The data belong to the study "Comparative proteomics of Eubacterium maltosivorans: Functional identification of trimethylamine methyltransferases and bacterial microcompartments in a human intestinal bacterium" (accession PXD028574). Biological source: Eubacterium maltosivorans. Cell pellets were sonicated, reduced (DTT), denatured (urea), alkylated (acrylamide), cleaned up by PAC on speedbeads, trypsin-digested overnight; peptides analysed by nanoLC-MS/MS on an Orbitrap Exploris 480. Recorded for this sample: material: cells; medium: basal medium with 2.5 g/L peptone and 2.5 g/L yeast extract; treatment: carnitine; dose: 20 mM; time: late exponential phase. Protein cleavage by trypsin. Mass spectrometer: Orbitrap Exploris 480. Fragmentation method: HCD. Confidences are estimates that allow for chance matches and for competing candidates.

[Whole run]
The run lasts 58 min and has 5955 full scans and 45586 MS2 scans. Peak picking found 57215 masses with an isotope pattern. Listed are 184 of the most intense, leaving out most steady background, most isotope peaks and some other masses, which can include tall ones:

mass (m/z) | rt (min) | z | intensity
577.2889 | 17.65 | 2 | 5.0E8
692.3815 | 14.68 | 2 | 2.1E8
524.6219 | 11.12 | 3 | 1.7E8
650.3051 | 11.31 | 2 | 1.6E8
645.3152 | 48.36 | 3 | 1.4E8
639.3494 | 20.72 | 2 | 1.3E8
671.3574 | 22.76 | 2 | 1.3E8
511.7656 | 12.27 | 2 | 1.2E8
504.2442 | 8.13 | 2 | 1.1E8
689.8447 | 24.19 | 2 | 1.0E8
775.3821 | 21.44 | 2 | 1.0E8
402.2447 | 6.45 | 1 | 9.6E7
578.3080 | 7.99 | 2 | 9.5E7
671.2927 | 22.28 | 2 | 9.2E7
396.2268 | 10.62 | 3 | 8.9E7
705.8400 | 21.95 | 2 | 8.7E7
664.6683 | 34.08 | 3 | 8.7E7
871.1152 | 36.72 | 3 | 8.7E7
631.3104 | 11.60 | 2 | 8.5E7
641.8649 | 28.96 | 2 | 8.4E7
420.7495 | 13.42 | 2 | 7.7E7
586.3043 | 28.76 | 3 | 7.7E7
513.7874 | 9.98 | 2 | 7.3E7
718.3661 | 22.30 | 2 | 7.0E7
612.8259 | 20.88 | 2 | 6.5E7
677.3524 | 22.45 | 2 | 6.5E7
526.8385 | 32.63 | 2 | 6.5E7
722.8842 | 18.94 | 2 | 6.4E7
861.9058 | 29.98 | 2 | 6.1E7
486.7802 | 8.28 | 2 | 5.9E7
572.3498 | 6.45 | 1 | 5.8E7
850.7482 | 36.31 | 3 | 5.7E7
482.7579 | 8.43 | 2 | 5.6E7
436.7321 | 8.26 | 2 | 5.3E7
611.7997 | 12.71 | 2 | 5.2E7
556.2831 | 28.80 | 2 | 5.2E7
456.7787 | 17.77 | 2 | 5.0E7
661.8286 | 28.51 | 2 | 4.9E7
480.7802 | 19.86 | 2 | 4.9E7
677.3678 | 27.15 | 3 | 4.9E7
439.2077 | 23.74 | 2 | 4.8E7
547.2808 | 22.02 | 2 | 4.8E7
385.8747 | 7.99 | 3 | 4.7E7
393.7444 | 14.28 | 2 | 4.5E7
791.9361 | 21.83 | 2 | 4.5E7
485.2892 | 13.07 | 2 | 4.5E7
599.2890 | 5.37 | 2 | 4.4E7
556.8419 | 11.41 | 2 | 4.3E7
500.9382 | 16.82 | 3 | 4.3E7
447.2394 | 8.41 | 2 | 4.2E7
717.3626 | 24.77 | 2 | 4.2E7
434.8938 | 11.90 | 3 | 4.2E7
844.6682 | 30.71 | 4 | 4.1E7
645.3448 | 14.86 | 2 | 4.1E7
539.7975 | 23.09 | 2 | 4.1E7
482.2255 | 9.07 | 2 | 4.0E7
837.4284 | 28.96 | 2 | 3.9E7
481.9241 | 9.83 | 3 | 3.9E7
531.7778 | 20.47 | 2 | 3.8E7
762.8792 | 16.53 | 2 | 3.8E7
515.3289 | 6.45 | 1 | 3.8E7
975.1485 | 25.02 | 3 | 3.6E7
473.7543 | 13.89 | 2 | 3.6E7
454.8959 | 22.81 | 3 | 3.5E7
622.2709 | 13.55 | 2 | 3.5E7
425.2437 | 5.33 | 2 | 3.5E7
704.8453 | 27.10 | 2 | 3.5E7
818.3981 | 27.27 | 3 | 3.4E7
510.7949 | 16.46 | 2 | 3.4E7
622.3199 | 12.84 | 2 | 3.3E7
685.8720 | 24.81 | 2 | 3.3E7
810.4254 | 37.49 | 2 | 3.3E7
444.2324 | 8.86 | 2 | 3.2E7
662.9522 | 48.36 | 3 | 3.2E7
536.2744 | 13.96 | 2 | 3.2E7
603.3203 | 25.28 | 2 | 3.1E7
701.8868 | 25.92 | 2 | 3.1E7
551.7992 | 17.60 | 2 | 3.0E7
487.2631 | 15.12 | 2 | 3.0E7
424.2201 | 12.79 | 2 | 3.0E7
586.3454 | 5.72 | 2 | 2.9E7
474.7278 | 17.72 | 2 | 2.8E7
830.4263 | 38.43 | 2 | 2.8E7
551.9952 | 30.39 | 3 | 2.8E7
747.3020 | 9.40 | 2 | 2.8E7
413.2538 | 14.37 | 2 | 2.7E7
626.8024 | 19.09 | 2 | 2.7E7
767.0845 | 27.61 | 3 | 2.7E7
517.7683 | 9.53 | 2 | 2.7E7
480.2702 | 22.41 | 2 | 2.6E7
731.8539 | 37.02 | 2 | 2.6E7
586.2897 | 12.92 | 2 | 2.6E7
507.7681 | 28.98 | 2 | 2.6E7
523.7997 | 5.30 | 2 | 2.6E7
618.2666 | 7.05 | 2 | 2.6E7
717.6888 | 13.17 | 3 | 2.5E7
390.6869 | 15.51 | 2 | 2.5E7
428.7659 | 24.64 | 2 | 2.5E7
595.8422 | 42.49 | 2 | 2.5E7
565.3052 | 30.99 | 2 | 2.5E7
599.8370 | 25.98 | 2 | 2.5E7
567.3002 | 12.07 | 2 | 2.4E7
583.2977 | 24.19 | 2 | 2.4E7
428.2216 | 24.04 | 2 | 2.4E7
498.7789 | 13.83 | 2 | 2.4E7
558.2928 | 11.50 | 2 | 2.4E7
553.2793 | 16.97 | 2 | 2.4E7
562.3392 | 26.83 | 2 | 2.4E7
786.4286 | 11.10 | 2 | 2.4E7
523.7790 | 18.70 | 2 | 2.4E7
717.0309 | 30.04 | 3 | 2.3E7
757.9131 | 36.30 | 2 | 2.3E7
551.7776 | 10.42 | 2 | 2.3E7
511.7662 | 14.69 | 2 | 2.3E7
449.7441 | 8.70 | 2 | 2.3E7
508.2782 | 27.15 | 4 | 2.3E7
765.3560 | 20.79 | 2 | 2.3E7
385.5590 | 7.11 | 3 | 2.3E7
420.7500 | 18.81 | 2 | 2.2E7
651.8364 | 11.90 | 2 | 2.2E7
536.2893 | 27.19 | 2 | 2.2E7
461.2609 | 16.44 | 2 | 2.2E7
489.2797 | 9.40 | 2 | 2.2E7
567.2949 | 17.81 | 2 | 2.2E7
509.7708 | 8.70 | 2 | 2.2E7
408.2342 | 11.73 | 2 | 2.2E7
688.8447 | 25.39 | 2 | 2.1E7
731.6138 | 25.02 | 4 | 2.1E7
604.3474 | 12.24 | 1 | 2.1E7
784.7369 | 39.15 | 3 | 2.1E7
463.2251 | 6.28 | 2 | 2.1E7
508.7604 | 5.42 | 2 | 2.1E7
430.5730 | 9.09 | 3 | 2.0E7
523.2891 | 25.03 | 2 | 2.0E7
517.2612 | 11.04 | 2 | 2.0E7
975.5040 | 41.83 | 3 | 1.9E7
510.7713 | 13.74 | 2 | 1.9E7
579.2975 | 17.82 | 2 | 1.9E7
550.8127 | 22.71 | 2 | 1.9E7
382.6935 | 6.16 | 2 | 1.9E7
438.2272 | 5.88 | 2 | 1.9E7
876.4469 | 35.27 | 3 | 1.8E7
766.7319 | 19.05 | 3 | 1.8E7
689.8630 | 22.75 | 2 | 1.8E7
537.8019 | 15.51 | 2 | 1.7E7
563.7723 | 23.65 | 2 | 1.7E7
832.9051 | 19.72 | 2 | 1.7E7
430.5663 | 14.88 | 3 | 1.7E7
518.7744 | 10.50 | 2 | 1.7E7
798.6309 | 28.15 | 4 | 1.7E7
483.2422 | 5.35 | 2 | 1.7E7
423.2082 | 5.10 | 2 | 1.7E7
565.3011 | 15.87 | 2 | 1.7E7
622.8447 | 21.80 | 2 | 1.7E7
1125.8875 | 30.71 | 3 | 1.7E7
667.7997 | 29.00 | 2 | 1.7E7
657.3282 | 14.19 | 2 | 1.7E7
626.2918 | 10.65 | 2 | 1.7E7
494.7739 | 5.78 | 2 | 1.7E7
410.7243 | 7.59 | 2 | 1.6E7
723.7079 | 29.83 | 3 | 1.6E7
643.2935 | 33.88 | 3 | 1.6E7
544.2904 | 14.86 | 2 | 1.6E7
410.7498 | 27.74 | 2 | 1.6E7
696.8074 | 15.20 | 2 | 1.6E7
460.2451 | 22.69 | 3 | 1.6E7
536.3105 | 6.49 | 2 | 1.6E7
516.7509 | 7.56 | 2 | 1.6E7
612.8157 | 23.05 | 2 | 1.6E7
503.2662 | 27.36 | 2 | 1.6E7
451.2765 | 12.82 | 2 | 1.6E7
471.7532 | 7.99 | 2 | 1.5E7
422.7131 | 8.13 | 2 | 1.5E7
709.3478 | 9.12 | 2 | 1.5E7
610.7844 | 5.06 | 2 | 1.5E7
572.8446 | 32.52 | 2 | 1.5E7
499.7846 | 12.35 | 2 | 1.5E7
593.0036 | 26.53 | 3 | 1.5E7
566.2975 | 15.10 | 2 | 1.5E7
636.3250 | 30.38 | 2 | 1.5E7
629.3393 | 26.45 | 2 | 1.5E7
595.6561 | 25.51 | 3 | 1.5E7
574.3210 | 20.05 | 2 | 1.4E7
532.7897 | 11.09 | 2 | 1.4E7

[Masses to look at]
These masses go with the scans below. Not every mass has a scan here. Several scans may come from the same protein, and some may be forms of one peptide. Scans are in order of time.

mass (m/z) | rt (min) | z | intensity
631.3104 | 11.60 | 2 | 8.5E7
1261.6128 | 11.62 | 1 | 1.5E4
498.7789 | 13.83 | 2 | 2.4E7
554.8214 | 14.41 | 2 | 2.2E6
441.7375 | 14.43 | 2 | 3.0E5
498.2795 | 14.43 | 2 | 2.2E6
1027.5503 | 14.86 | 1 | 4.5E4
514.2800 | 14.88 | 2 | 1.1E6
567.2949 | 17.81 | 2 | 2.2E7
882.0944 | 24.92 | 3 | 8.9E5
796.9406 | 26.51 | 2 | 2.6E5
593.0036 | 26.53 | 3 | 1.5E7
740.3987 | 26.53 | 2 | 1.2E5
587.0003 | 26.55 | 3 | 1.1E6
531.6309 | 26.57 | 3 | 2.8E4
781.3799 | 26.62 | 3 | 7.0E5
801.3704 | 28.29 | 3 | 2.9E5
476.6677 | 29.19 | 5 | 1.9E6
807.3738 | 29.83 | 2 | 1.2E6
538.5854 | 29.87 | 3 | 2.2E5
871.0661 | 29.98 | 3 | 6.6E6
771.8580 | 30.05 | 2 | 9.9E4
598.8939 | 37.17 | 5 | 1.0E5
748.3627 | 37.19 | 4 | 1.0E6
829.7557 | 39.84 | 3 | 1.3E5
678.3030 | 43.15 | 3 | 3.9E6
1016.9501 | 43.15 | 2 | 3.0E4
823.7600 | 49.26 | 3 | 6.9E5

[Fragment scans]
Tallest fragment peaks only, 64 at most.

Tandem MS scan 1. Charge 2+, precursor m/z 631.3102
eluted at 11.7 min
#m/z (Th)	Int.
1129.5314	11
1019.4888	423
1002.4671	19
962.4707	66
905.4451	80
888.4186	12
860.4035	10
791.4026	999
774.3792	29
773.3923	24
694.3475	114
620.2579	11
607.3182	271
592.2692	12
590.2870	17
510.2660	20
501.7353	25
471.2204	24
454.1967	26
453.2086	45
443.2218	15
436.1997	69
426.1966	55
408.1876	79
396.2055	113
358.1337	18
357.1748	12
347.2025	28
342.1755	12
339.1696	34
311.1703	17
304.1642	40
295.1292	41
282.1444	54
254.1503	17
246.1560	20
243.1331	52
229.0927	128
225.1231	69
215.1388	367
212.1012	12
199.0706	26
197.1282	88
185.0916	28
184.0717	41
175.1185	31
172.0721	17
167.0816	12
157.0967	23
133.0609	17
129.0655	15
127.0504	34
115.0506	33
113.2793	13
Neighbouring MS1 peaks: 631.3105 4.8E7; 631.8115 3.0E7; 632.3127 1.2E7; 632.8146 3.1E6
Suggested sequence: EIGGNPSPYTAR (confidence 99%)
Interpreted peaks: 115.0506 [GG internal], 157.0967 [PS-CO internal], 167.0816 [PS-H2O internal], 172.0721 [GN internal], 175.1185 [y1], 185.0916 [PS internal], 212.1012 [NP internal], 215.1388 [a2], 225.1231 [b2-H2O], 229.0927 [GGN internal], 243.1331 [b2], 246.1560 [y2], 282.1444 [b3-H2O], 339.1696 [b4-H2O], 342.1755 [IGGN internal], 347.2025 [y3], 357.1748 [b4], 396.2055 [y7^2+], 443.2218 [a5], 453.2086 [b5-H2O], 454.1967 [b5-NH3], 471.2204 [b5], 501.7353 [y10-NH3^2+], 510.2660 [y4], 590.2870 [y5-NH3], 607.3182 [y5], 694.3475 [y6], 773.3923 [y7-H2O], 774.3792 [y7-NH3], 791.4026 [y7], 888.4186 [y8-NH3], 905.4451 [y8], 962.4707 [y9], 1002.4671 [y10-NH3], 1019.4888 [y10]

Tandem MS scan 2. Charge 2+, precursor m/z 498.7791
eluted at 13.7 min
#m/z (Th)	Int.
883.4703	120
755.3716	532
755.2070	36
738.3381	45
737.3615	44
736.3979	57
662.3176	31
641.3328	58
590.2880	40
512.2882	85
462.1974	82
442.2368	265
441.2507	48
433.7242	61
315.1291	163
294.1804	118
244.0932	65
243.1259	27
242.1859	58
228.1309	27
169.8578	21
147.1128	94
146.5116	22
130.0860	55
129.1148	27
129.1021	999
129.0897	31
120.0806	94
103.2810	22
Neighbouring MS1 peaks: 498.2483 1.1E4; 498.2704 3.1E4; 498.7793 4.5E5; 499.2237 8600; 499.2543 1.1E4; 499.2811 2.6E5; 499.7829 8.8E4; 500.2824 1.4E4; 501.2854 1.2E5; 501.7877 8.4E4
Suggested sequence: LKNEAFFK (confidence 99%)
Interpreted peaks: 120.0806 [F immonium], 129.1021 [y1-H2O], 130.0860 [y1-NH3], 147.1128 [y1], 242.1859 [b2], 244.0932 [NE internal], 294.1804 [y2], 315.1291 [NEA internal], 433.7242 [y7-NH3^2+], 441.2507 [y3], 442.2368 [y7^2+], 462.1974 [NEAF internal], 512.2882 [y4], 641.3328 [y5], 737.3615 [y6-H2O], 738.3381 [y6-NH3], 755.3716 [y6], 883.4703 [y7]

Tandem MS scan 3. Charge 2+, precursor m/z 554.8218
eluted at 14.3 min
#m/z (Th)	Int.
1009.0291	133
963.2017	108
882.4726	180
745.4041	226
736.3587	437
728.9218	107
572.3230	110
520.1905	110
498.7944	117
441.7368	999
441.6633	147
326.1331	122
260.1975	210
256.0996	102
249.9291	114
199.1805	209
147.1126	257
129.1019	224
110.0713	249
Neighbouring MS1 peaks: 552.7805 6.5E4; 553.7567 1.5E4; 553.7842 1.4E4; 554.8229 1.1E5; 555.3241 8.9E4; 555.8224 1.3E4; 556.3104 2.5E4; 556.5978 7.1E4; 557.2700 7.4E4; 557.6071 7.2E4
Suggested sequence: LLHDEGAILK (confidence 99%)
Interpreted peaks: 110.0713 [H immonium], 129.1019 [y1-H2O], 147.1126 [y1], 199.1805 [a2], 260.1975 [y2], 441.7368 [y8^2+], 736.3587 [b7], 745.4041 [y7], 882.4726 [y8]

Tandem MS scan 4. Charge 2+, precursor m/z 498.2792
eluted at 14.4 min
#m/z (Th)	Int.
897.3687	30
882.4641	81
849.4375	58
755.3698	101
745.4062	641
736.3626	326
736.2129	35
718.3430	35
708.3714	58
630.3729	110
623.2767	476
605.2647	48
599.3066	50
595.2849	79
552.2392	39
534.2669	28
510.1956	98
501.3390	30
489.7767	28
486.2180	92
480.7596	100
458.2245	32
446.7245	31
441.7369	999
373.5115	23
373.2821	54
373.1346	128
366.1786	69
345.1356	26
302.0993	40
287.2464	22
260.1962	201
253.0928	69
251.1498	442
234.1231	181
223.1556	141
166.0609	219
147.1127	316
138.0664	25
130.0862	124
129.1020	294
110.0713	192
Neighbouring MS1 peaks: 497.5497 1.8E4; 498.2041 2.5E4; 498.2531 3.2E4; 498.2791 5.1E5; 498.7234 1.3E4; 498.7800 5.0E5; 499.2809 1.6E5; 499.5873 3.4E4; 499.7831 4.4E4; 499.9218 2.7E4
Compared with scan 3, this peptide measures about 113.09 Da lighter. The two peak together, so the shorter may have broken off the longer in the ion source. Shared peaks include scan 3's y1, y2, y7, y8 and y8^2+. Shifted by that mass: that scan's b7 to 623.2767 (b6 here).
Suggested sequence: LHDEGAILK (confidence 99%)
Interpreted peaks: 110.0713 [H immonium], 129.1020 [y1-H2O], 130.0862 [y1-NH3], 147.1127 [y1], 223.1556 [a2], 251.1498 [b2], 253.0928 [HD internal], 260.1962 [y2], 302.0993 [DEG internal], 366.1786 [b3], 373.1346 [DEGA internal], 373.2821 [y3], 441.7369 [y8^2+], 501.3390 [y5], 552.2392 [b5], 595.2849 [a6], 605.2647 [b6-H2O], 623.2767 [b6], 718.3430 [b7-H2O], 736.3626 [b7], 745.4062 [y7], 849.4375 [b8], 882.4641 [y8]

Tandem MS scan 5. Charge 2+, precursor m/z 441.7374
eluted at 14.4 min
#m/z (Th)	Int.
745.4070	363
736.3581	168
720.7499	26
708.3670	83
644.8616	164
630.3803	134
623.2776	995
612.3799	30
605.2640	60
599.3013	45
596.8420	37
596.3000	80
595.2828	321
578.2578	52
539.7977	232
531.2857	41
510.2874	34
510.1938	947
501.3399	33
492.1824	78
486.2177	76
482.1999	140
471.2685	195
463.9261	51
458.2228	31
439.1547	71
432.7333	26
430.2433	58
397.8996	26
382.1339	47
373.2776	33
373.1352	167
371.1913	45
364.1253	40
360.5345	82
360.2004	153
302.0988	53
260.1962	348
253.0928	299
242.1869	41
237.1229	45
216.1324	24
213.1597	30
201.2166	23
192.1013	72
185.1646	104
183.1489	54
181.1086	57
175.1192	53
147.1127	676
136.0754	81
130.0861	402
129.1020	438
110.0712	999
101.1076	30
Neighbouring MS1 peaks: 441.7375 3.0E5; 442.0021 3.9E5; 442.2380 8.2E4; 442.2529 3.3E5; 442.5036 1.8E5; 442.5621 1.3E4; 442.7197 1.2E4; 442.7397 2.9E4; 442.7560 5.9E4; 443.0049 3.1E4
Against scan 4, the neutral mass is about 113.08 Da lighter. The two peak together, so the shorter may have broken off the longer in the ion source. The peaks in common include scan 4's y1, y2, y3, y5 and y7. Moved by the same mass: that scan's b3 to 253.0928 (b2 here), b5 to 439.1547 (b4 here), b6 to 510.1938 (b5 here), b7 to 623.2776 (b6 here), b8 to 736.3581 (b7 here).
Suggested sequence: HDEGAILK (confidence 99%)
Interpreted peaks: 101.1076 [K immonium], 110.0712 [H immonium], 129.1020 [y1-H2O], 130.0861 [y1-NH3], 147.1127 [y1], 242.1869 [y2-H2O], 253.0928 [b2], 260.1962 [y2], 302.0988 [DEG internal], 364.1253 [b3-H2O], 371.1913 [EGAI internal], 373.1352 [DEGA internal], 373.2776 [y3], 382.1339 [b3], 432.7333 [parent-H2O^2+], 439.1547 [b4], 482.1999 [a5], 492.1824 [b5-H2O], 501.3399 [y5], 510.1938 [b5], 595.2828 [a6], 605.2640 [b6-H2O], 623.2776 [b6], 630.3803 [y6], 708.3670 [a7], 736.3581 [b7], 745.4070 [y7]

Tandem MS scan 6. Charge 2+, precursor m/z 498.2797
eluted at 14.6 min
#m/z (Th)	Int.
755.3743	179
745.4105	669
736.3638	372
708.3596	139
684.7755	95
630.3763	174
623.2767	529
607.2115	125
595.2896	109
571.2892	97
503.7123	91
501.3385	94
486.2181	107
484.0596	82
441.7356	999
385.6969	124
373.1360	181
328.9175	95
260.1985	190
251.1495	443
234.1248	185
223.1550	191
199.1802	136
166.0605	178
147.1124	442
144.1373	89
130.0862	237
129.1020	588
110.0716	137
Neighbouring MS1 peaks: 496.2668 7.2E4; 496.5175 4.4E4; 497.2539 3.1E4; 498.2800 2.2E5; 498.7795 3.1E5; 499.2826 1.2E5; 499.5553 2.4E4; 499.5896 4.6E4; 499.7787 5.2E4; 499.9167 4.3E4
Same precursor as scan 4 and at about the same time. Recurring here: that scan's b2, b6, b7, y1, y2, y5, y7 and y8^2+.
Suggested sequence: LHDEGAILK (confidence 99%)
Interpreted peaks: 110.0716 [H immonium], 129.1020 [y1-H2O], 130.0862 [y1-NH3], 147.1124 [y1], 223.1550 [a2], 251.1495 [b2], 260.1985 [y2], 373.1360 [DEGA internal], 441.7356 [y8^2+], 501.3385 [y5], 623.2767 [b6], 630.3763 [y6], 736.3638 [b7], 745.4105 [y7]

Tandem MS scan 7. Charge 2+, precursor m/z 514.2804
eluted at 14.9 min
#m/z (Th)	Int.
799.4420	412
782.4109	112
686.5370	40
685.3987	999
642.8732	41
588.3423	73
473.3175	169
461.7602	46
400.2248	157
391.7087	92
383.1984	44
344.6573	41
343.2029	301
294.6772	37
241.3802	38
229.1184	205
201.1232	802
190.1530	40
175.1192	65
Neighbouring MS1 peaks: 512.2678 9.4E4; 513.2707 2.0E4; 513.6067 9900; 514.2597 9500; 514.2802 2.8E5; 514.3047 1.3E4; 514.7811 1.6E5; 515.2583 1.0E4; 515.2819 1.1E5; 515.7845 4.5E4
Suggested sequence: DINPDAVKR (confidence 99%)
Interpreted peaks: 175.1192 [y1], 201.1232 [a2], 229.1184 [b2], 294.6772 [y5^2+], 343.2029 [y6^2+], 391.7087 [y7-NH3^2+], 400.2248 [y7^2+], 473.3175 [y4], 588.3423 [y5], 685.3987 [y6], 782.4109 [y7-NH3], 799.4420 [y7]

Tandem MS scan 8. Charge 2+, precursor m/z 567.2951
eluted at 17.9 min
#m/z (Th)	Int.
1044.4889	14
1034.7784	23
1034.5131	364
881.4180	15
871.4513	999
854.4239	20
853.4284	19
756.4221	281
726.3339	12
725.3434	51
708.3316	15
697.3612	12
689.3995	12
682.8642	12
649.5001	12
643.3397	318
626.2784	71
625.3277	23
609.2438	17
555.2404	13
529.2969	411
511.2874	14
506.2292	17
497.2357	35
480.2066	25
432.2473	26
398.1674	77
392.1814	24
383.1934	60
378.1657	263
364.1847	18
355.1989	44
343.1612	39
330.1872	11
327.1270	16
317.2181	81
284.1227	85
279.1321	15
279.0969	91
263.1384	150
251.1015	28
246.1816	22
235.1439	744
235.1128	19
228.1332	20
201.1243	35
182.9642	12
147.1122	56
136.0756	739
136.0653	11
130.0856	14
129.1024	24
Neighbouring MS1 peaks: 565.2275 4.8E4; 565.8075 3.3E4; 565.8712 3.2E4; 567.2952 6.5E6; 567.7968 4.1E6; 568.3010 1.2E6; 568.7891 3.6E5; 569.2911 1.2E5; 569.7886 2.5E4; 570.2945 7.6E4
Suggested sequence: VYDINPDAVK (confidence 99%)
Interpreted peaks: 129.1024 [y1-H2O], 130.0856 [y1-NH3], 136.0756 [Y immonium], 147.1122 [y1], 228.1332 [IN internal], 235.1439 [a2], 246.1816 [y2], 251.1015 [YD-CO internal], 263.1384 [b2], 279.0969 [YD internal], 284.1227 [PDA internal], 317.2181 [y3], 327.1270 [NPD internal], 343.1612 [DIN internal], 378.1657 [b3], 383.1934 [PDAV internal], 392.1814 [YDI internal], 398.1674 [NPDA internal], 432.2473 [y4], 511.2874 [y5-H2O], 529.2969 [y5], 625.3277 [y6-H2O], 643.3397 [y6], 756.4221 [y7], 854.4239 [y8-NH3], 871.4513 [y8], 1034.5131 [y9]

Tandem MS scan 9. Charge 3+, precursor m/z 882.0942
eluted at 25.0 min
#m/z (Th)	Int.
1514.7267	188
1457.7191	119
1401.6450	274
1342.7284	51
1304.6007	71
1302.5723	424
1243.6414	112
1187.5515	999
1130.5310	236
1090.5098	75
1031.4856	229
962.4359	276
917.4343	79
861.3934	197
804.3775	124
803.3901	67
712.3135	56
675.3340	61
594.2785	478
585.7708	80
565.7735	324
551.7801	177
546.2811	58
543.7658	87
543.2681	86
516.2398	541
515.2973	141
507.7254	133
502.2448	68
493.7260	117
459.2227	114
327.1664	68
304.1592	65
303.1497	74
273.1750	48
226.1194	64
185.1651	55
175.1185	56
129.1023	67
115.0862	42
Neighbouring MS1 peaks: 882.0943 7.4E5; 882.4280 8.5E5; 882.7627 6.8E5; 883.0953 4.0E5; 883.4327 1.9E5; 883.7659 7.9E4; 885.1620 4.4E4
Suggested sequence: C[+71.0371]KIVGGCANNVLVDPQTGEELEER (confidence 75%)
Interpreted peaks: 175.1185 [y1], 226.1194 [PQ internal], 303.1497 [b2], 304.1592 [y2], 327.1664 [PQT internal], 459.2227 [b9^2+], 507.7254 [b10-NH3^2+], 515.2973 [b4], 516.2398 [b10^2+], 546.2811 [y4], 565.7735 [b11^2+], 585.7708 [y10-NH3^2+], 594.2785 [y10^2+], 675.3340 [y5], 803.3901 [b8], 804.3775 [y6], 861.3934 [y7], 917.4343 [b9], 962.4359 [y8], 1031.4856 [b10], 1090.5098 [y9], 1130.5310 [b11], 1187.5515 [y10], 1243.6414 [b12], 1302.5723 [y11], 1401.6450 [y12], 1457.7191 [b14], 1514.7267 [y13]

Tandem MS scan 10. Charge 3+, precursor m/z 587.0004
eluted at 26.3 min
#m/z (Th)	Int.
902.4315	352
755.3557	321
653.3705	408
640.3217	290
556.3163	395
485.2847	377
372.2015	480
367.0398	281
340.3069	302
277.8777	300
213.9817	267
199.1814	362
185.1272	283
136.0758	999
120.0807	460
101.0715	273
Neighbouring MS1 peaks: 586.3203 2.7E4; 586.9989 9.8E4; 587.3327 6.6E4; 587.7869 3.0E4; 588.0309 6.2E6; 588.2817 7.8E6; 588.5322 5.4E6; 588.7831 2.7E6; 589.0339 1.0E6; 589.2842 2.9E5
Suggested sequence: AIIAIHDTTLGPALGGT[-18.0106]R (confidence 35%)
Interpreted peaks: 185.1272 [b2], 372.2015 [y4], 485.2847 [y5], 556.3163 [y6], 653.3705 [y7]

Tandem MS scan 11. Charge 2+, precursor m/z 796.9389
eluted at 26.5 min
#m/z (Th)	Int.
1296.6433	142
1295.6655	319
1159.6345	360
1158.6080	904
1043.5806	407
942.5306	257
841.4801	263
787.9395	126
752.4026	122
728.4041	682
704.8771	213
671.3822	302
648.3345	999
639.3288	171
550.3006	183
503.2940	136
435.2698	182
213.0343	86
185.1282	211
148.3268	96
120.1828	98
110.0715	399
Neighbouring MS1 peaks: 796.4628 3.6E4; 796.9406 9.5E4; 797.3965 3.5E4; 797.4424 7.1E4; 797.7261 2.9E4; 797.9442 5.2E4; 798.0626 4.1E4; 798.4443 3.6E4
Suggested sequence: IAIHDTTLGPALGGTR (confidence 99%)
Interpreted peaks: 110.0715 [H immonium], 185.1282 [b2], 435.2698 [b4], 503.2940 [y5], 550.3006 [b5], 639.3288 [y13-H2O^2+], 648.3345 [y13^2+], 671.3822 [y7], 704.8771 [y14^2+], 728.4041 [y8], 787.9395 [parent-H2O^2+], 841.4801 [y9], 942.5306 [y10], 1043.5806 [y11], 1158.6080 [y12], 1295.6655 [y13]

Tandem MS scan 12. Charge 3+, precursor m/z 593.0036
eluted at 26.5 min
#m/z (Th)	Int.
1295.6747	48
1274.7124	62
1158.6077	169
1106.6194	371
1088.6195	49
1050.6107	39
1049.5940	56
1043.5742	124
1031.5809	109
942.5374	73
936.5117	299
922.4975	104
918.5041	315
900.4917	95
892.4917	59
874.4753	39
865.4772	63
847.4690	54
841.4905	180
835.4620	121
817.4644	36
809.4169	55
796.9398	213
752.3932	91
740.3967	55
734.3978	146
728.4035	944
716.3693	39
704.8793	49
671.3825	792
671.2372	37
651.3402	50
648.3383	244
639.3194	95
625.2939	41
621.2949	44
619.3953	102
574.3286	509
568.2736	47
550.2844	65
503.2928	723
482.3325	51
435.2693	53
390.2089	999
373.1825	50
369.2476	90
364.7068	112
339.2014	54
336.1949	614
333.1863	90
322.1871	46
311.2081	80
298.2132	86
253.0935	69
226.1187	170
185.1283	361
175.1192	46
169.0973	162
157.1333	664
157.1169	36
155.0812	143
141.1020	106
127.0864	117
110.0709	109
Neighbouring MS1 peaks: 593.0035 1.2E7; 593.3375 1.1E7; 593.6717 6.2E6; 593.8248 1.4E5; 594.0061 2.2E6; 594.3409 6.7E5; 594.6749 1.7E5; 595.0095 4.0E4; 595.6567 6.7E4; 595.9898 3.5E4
Compared with scan 11, the neutral mass is about 184.13 Da heavier. The two peak together, so the shorter may have broken off the longer in the ion source. Recurring here: that scan's y8, y9, y10, y11, y12, y13, y13^2+ and y14^2+. Shifted by that mass: scan 11's b2 to 369.2476 (b4 here), b4 to 619.3953 (b6 here).
Suggested sequence: AIIAIHDTTLGPALGGTR (confidence 99%)
Interpreted peaks: 110.0709 [H immonium], 127.0864 [GP-CO internal], 141.1020 [PA-CO internal], 155.0812 [GP internal], 157.1333 [a2], 169.0973 [PA internal], 175.1192 [y1], 185.1283 [b2], 226.1187 [GPA internal], 253.0935 [HD internal], 298.2132 [b3], 322.1871 [AIH internal], 333.1863 [y3], 336.1949 [y7^2+], 339.2014 [LGPA internal], 364.7068 [y8^2+], 369.2476 [b4], 373.1825 [y4-NH3], 390.2089 [y4], 435.2693 [IAIH internal], 482.3325 [b5], 503.2928 [y5], 574.3286 [y6], 619.3953 [b6], 648.3383 [y13^2+], 671.3825 [y7], 704.8793 [y14^2+], 728.4035 [y8], 740.3967 [y15^2+], 796.9398 [y16^2+], 817.4644 [b8-H2O], 835.4620 [b8], 841.4905 [y9], 918.5041 [b9-H2O], 936.5117 [b9], 942.5374 [y10], 1031.5809 [b10-H2O], 1043.5742 [y11], 1049.5940 [b10], 1088.6195 [b11-H2O], 1106.6194 [b11], 1158.6077 [y12], 1274.7124 [b13], 1295.6747 [y13]

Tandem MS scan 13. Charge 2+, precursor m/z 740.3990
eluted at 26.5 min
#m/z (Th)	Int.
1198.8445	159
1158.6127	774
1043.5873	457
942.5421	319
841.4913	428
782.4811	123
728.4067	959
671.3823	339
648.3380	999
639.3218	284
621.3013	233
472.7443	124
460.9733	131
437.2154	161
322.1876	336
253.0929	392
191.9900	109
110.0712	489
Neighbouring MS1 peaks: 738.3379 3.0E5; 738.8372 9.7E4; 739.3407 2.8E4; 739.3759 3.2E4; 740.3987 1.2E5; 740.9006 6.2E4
Relative to scan 11, this peptide measures about 113.08 Da lighter. The two peak together, so the shorter may have broken off the longer in the ion source. Shared peaks include that scan's y7, y8, y9, y10, y11, y12 and y13^2+. Shifted by that mass: that scan's b4 to 322.1876 (b3 here), b5 to 437.2154 (b4 here).
Suggested sequence: AIHDTTLGPALGGTR (confidence 99%)
Interpreted peaks: 110.0712 [H immonium], 253.0929 [HD internal], 322.1876 [b3], 437.2154 [b4], 621.3013 [b6-H2O], 648.3380 [y13^2+], 671.3823 [y7], 728.4067 [y8], 841.4913 [y9], 942.5421 [y10], 1043.5873 [y11], 1158.6127 [y12]

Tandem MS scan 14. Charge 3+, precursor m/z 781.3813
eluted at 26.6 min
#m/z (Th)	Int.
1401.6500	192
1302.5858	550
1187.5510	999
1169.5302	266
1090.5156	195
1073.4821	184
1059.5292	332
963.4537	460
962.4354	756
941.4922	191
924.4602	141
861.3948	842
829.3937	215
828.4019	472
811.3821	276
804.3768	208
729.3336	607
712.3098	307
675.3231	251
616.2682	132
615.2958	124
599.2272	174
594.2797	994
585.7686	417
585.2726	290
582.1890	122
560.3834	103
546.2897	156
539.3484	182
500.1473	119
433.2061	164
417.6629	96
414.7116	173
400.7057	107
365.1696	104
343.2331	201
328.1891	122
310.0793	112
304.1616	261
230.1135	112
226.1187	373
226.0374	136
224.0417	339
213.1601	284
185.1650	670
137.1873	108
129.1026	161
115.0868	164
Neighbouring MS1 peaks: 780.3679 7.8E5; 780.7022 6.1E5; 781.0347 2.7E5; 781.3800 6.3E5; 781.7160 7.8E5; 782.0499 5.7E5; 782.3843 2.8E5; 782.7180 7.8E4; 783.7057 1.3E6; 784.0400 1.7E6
Suggested sequence: IVGGCANNVLVDPQTGEELEER (confidence 99%)
Interpreted peaks: 185.1650 [a2], 213.1601 [b2], 226.1187 [PQ internal], 230.1135 [QT internal], 304.1616 [y2], 328.1891 [LVD internal], 433.2061 [y3], 546.2897 [y4], 585.2726 [y10-H2O^2+], 585.7686 [y10-NH3^2+], 594.2797 [y10^2+], 615.2958 [b7], 675.3231 [y5], 712.3098 [b8-NH3], 729.3336 [b8], 804.3768 [y6], 811.3821 [b9-NH3], 828.4019 [b9], 861.3948 [y7], 924.4602 [b10-NH3], 941.4922 [b10], 962.4354 [y8], 1073.4821 [y9-NH3], 1090.5156 [y9], 1169.5302 [y10-H2O], 1187.5510 [y10], 1302.5858 [y11], 1401.6500 [y12]

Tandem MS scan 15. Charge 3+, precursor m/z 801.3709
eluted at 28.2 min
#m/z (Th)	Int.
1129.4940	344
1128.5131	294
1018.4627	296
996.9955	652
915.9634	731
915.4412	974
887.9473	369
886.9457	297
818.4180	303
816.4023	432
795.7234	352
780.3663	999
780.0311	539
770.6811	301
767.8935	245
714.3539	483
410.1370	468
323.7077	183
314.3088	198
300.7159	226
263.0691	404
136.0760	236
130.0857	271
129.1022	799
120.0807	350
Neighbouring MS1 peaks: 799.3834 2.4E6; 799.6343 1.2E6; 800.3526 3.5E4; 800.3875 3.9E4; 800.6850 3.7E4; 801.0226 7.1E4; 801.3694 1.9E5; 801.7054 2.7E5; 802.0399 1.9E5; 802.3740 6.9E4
Suggested sequence: M[+15.9949]DFYGHEELVFARDEETGLK (confidence 90%)
Interpreted peaks: 120.0807 [F immonium], 129.1022 [y1-H2O], 130.0857 [y1-NH3], 136.0760 [Y immonium], 263.0691 [b2], 410.1370 [b3], 818.4180 [y14^2+], 886.9457 [y15^2+], 915.4412 [y16^2+], 996.9955 [y17^2+], 1128.5131 [b19^2+]

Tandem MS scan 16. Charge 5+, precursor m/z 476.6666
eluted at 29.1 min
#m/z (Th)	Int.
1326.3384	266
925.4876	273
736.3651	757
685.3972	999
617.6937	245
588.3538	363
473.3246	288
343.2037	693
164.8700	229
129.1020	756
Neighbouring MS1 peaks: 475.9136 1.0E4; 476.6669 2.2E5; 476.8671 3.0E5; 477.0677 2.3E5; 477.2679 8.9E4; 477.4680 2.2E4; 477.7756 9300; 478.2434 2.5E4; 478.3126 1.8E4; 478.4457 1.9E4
Against scan 7, this peptide measures about 1351.75 Da heavier. The peaks in common include scan 7's y4, y5, y6 and y6^2+.
Suggested sequence: LLHDEGAILKVYDINPDAVKR (confidence 60%)
Interpreted peaks: 343.2037 [y6^2+], 473.3246 [y4], 588.3538 [y5], 685.3972 [y6], 736.3651 [b7]

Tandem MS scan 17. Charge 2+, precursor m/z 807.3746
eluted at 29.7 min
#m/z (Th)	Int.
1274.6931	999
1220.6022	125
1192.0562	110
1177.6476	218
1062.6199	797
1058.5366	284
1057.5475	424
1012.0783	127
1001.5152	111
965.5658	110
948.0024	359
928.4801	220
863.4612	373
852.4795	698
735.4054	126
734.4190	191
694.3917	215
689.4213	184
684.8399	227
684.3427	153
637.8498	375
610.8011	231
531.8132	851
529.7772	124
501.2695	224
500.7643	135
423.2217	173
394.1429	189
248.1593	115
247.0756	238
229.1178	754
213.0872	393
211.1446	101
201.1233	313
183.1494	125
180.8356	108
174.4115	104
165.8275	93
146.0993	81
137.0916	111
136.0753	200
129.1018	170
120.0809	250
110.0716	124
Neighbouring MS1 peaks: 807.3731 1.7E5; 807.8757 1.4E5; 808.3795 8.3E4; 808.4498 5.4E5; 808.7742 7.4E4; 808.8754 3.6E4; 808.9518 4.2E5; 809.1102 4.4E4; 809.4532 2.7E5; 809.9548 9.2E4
Suggested sequence: MDFYGHEELVFAR (confidence 99%)
Interpreted peaks: 110.0716 [H immonium], 120.0809 [F immonium], 136.0753 [Y immonium], 247.0756 [b2], 394.1429 [b3], 423.2217 [y7-H2O^2+], 500.7643 [y8^2+], 610.8011 [y10^2+], 684.3427 [y11^2+], 684.8399 [y11^2+ isotope], 734.4190 [y6], 863.4612 [y7], 1057.5475 [y9], 1220.6022 [y10]

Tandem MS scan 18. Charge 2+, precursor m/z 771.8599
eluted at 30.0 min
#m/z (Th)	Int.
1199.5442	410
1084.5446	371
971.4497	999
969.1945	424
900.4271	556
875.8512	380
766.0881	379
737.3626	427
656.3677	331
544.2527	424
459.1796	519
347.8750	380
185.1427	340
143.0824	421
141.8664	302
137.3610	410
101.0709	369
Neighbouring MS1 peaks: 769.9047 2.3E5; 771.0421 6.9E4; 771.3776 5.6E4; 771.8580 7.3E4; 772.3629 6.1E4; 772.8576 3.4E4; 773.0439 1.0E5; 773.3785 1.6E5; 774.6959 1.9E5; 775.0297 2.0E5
Suggested sequence: NTQDIAYMQETTK (confidence 90%)
Interpreted peaks: 101.0709 [Q immonium], 459.1796 [b4], 737.3626 [y6], 900.4271 [y7], 971.4497 [y8], 1084.5446 [y9], 1199.5442 [y10]

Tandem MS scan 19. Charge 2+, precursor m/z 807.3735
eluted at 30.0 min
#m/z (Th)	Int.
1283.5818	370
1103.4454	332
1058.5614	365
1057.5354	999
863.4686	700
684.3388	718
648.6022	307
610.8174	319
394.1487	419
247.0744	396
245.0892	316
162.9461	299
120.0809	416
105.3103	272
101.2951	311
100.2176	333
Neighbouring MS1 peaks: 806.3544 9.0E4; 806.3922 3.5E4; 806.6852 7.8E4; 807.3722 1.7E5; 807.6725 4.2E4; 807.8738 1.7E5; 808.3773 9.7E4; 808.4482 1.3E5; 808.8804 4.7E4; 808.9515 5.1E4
Same precursor as scan 17 and at about the same time. Shared peaks include scan 17's b2, b3, y7, y9 and y11^2+.
Suggested sequence: MDFYGHEELVFAR (confidence 90%)
Interpreted peaks: 120.0809 [F immonium], 247.0744 [b2], 394.1487 [b3], 610.8174 [y10^2+], 684.3388 [y11^2+], 863.4686 [y7], 1057.5354 [y9]

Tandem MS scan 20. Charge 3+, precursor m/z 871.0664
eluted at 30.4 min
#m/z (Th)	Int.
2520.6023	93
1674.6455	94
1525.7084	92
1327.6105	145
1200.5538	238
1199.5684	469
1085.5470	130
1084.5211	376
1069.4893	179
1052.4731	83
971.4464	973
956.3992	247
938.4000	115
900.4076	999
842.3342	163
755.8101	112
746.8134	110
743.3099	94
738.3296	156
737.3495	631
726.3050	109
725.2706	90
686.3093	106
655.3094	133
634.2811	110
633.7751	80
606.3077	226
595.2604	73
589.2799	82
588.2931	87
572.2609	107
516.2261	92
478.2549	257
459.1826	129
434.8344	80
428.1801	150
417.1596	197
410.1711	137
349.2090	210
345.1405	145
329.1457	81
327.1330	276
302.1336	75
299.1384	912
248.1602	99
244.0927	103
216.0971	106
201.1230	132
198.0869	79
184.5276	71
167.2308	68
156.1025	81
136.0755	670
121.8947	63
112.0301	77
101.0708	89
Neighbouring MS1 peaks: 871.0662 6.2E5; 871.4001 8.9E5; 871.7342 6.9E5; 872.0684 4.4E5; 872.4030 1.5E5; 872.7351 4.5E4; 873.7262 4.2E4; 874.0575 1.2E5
Against scan 18, the neutral mass is about 1068.47 Da heavier. Shared peaks include that scan's y6, y7, y8, y9 and y10.
Suggested sequence: YYTAEDVNINTQDIAYMQETTK (confidence 99%)
Interpreted peaks: 101.0708 [Q immonium], 136.0755 [Y immonium], 198.0869 [NT-H2O internal], 216.0971 [NT internal], 244.0927 [QD internal], 248.1602 [y2], 299.1384 [a2], 302.1336 [TAE internal], 327.1330 [b2], 329.1457 [DVN internal], 345.1405 [TQD internal], 349.2090 [y3], 410.1711 [b3-H2O], 417.1596 [TAED internal], 428.1801 [b3], 459.1826 [NTQD internal], 478.2549 [y4], 588.2931 [y5-H2O], 589.2799 [y5-NH3], 606.3077 [y5], 655.3094 [y11-H2O^2+], 725.2706 [b6-H2O], 737.3495 [y6], 900.4076 [y7], 938.4000 [b8-H2O], 956.3992 [b8], 971.4464 [y8], 1052.4731 [b9-NH3], 1069.4893 [b9], 1084.5211 [y9], 1199.5684 [y10], 1327.6105 [y11], 1525.7084 [y13-NH3]

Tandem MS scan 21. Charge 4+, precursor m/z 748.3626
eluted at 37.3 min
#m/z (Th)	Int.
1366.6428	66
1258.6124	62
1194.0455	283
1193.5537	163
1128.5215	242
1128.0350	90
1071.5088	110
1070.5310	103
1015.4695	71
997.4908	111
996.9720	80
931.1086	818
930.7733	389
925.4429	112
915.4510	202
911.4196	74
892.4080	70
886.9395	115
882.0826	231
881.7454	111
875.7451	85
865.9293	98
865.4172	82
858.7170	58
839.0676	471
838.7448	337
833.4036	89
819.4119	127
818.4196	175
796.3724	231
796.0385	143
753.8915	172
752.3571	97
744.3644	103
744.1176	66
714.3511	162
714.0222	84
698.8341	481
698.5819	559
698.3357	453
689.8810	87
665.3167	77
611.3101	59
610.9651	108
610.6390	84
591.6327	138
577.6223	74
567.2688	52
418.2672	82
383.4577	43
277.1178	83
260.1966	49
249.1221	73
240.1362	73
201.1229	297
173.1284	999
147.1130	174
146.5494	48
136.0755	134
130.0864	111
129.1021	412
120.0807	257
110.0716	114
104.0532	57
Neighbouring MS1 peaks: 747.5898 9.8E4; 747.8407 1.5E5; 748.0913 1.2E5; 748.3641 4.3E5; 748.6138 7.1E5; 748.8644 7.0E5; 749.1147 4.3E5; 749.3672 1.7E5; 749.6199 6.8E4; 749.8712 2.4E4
Against scan 15, this peptide measures about 588.33 Da heavier. The peaks in common include scan 15's y14^2+, y15^2+ and y16^2+.
Suggested sequence: SIFEKMDFYGHEELVFARDEETGLK (confidence 99%)
Interpreted peaks: 104.0532 [M immonium], 110.0716 [H immonium], 120.0807 [F immonium], 129.1021 [y1-H2O], 130.0864 [y1-NH3], 136.0755 [Y immonium], 147.1130 [y1], 173.1284 [a2], 201.1229 [b2], 249.1221 [FE-CO internal], 260.1966 [y2], 277.1178 [FE internal], 418.2672 [y4], 591.6327 [y15^3+], 610.6390 [y16^3+], 698.3357 [y23^4+], 698.5819 [y23^4+ isotope], 698.8341 [y23^4+ 2nd isotope], 714.0222 [y18^3+], 714.3511 [y18^3+ isotope], 752.3571 [y19^3+], 753.8915 [y13^2+], 796.0385 [y20^3+], 796.3724 [y20^3+ isotope], 818.4196 [y14^2+], 838.7448 [y21^3+], 881.7454 [y22^3+], 882.0826 [y22^3+ isotope], 886.9395 [y15^2+], 915.4510 [y16^2+], 930.7733 [y23^3+], 931.1086 [y23^3+ isotope], 1070.5310 [y18^2+], 1128.0350 [y19^2+], 1193.5537 [y20^2+], 1194.0455 [y20^2+ isotope]

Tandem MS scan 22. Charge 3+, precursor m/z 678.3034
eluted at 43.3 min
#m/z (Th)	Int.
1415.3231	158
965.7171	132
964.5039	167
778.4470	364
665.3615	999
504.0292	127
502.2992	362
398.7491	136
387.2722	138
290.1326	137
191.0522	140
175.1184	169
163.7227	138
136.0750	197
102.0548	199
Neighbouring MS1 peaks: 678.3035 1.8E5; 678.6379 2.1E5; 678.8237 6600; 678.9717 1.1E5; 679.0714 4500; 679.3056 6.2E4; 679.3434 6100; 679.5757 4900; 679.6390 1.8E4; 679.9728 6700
Suggested sequence: MWNYESEEDALYDVLR (confidence 90%)
Interpreted peaks: 102.0548 [E immonium], 136.0750 [Y immonium], 175.1184 [y1], 290.1326 [a2], 387.2722 [y3], 502.2992 [y4], 665.3615 [y5], 778.4470 [y6], 964.5039 [y8]

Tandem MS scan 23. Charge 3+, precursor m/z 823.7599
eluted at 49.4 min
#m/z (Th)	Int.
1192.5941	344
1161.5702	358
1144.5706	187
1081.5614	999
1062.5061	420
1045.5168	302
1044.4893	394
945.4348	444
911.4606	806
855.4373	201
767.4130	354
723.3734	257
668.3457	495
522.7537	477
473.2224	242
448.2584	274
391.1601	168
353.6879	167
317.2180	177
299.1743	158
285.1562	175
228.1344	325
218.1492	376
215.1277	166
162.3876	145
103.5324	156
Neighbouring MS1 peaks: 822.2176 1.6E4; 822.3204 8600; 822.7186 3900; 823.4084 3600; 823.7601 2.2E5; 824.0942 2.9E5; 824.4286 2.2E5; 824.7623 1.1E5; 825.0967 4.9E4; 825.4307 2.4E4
Suggested sequence: FGADTAEGLTVVVQGLGSVGYMVAK (confidence 90%)
Interpreted peaks: 218.1492 [y2], 228.1344 [VQ internal], 285.1562 [VQG internal], 317.2180 [y3], 391.1601 [b4], 448.2584 [y4], 668.3457 [y6], 767.4130 [y7], 911.4606 [y9], 945.4348 [b10-H2O], 1044.4893 [b11-H2O], 1062.5061 [b11], 1081.5614 [y11], 1161.5702 [b12], 1192.5941 [y12-NH3]

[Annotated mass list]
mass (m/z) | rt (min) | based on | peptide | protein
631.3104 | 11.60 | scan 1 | EIGGNPSPYTAR | Glu/Leu/Phe/Val dehydrogenase (A0A4P9CF56)
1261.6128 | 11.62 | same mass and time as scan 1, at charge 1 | EIGGNPSPYTAR | Glu/Leu/Phe/Val dehydrogenase (A0A4P9CF56)
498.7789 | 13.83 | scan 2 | LKNEAFFK | Glu/Leu/Phe/Val dehydrogenase (A0A4P9CF56)
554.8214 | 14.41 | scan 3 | LLHDEGAILK | Glu/Leu/Phe/Val dehydrogenase (A0A4P9CF56)
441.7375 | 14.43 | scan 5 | HDEGAILK | Glu/Leu/Phe/Val dehydrogenase (A0A4P9CF56)
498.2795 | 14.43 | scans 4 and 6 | LHDEGAILK | Glu/Leu/Phe/Val dehydrogenase (A0A4P9CF56)
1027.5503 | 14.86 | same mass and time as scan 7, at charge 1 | DINPDAVKR | Glu/Leu/Phe/Val dehydrogenase (A0A4P9CF56)
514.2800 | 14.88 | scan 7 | DINPDAVKR | Glu/Leu/Phe/Val dehydrogenase (A0A4P9CF56)
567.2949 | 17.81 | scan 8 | VYDINPDAVK | Glu/Leu/Phe/Val dehydrogenase (A0A4P9CF56)
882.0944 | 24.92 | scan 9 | C[+71.0371]KIVGGCANNVLVDPQTGEELEER (uncertain) | Glu/Leu/Phe/Val dehydrogenase (A0A4P9CF56), if the peptide is right
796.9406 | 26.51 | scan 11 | IAIHDTTLGPALGGTR | Glu/Leu/Phe/Val dehydrogenase (A0A4P9CF56)
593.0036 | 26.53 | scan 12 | AIIAIHDTTLGPALGGTR | Glu/Leu/Phe/Val dehydrogenase (A0A4P9CF56)
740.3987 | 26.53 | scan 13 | AIHDTTLGPALGGTR | Glu/Leu/Phe/Val dehydrogenase (A0A4P9CF56)
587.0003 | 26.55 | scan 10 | AIIAIHDTTLGPALGGT[-18.0106]R (only a guess) | Glu/Leu/Phe/Val dehydrogenase (A0A4P9CF56), if the peptide is right
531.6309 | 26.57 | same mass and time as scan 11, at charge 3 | IAIHDTTLGPALGGTR | Glu/Leu/Phe/Val dehydrogenase (A0A4P9CF56)
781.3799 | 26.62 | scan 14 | IVGGCANNVLVDPQTGEELEER | Glu/Leu/Phe/Val dehydrogenase (A0A4P9CF56)
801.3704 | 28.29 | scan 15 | M[+15.9949]DFYGHEELVFARDEETGLK | Glu/Leu/Phe/Val dehydrogenase (A0A4P9CF56)
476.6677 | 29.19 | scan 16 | LLHDEGAILKVYDINPDAVKR (uncertain) | Glu/Leu/Phe/Val dehydrogenase (A0A4P9CF56), if the peptide is right
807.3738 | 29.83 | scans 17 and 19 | MDFYGHEELVFAR | Glu/Leu/Phe/Val dehydrogenase (A0A4P9CF56)
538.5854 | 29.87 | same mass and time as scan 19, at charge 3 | MDFYGHEELVFAR | Glu/Leu/Phe/Val dehydrogenase (A0A4P9CF56)
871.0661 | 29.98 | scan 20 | YYTAEDVNINTQDIAYMQETTK | Glu/Leu/Phe/Val dehydrogenase (A0A4P9CF56)
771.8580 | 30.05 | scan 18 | NTQDIAYMQETTK | Glu/Leu/Phe/Val dehydrogenase (A0A4P9CF56)
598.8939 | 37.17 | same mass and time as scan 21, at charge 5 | SIFEKMDFYGHEELVFARDEETGLK | Glu/Leu/Phe/Val dehydrogenase (A0A4P9CF56)
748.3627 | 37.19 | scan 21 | SIFEKMDFYGHEELVFARDEETGLK | Glu/Leu/Phe/Val dehydrogenase (A0A4P9CF56)
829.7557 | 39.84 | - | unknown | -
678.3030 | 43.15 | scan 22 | MWNYESEEDALYDVLR | Glu/Leu/Phe/Val dehydrogenase (A0A4P9CF56)
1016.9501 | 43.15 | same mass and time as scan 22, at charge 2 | MWNYESEEDALYDVLR | Glu/Leu/Phe/Val dehydrogenase (A0A4P9CF56)
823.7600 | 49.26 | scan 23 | FGADTAEGLTVVVQGLGSVGYMVAK | Glu/Leu/Phe/Val dehydrogenase (A0A4P9CF56)

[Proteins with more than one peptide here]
- Scans 1, 2, 3, 4, 5, 6, 7, 8, 11, 12, 13, 14, 15, 17, 18, 19, 20, 21, 22 and 23: 18 peptides of Glu/Leu/Phe/Val dehydrogenase (CPZ25_019405, A0A4P9CF56). These scans cover residues 2-60, 90-97, 110-131, 138-149, 163-208 and 252-273 of its 347 residues. Scans 9, 10 and 16 may belong here too.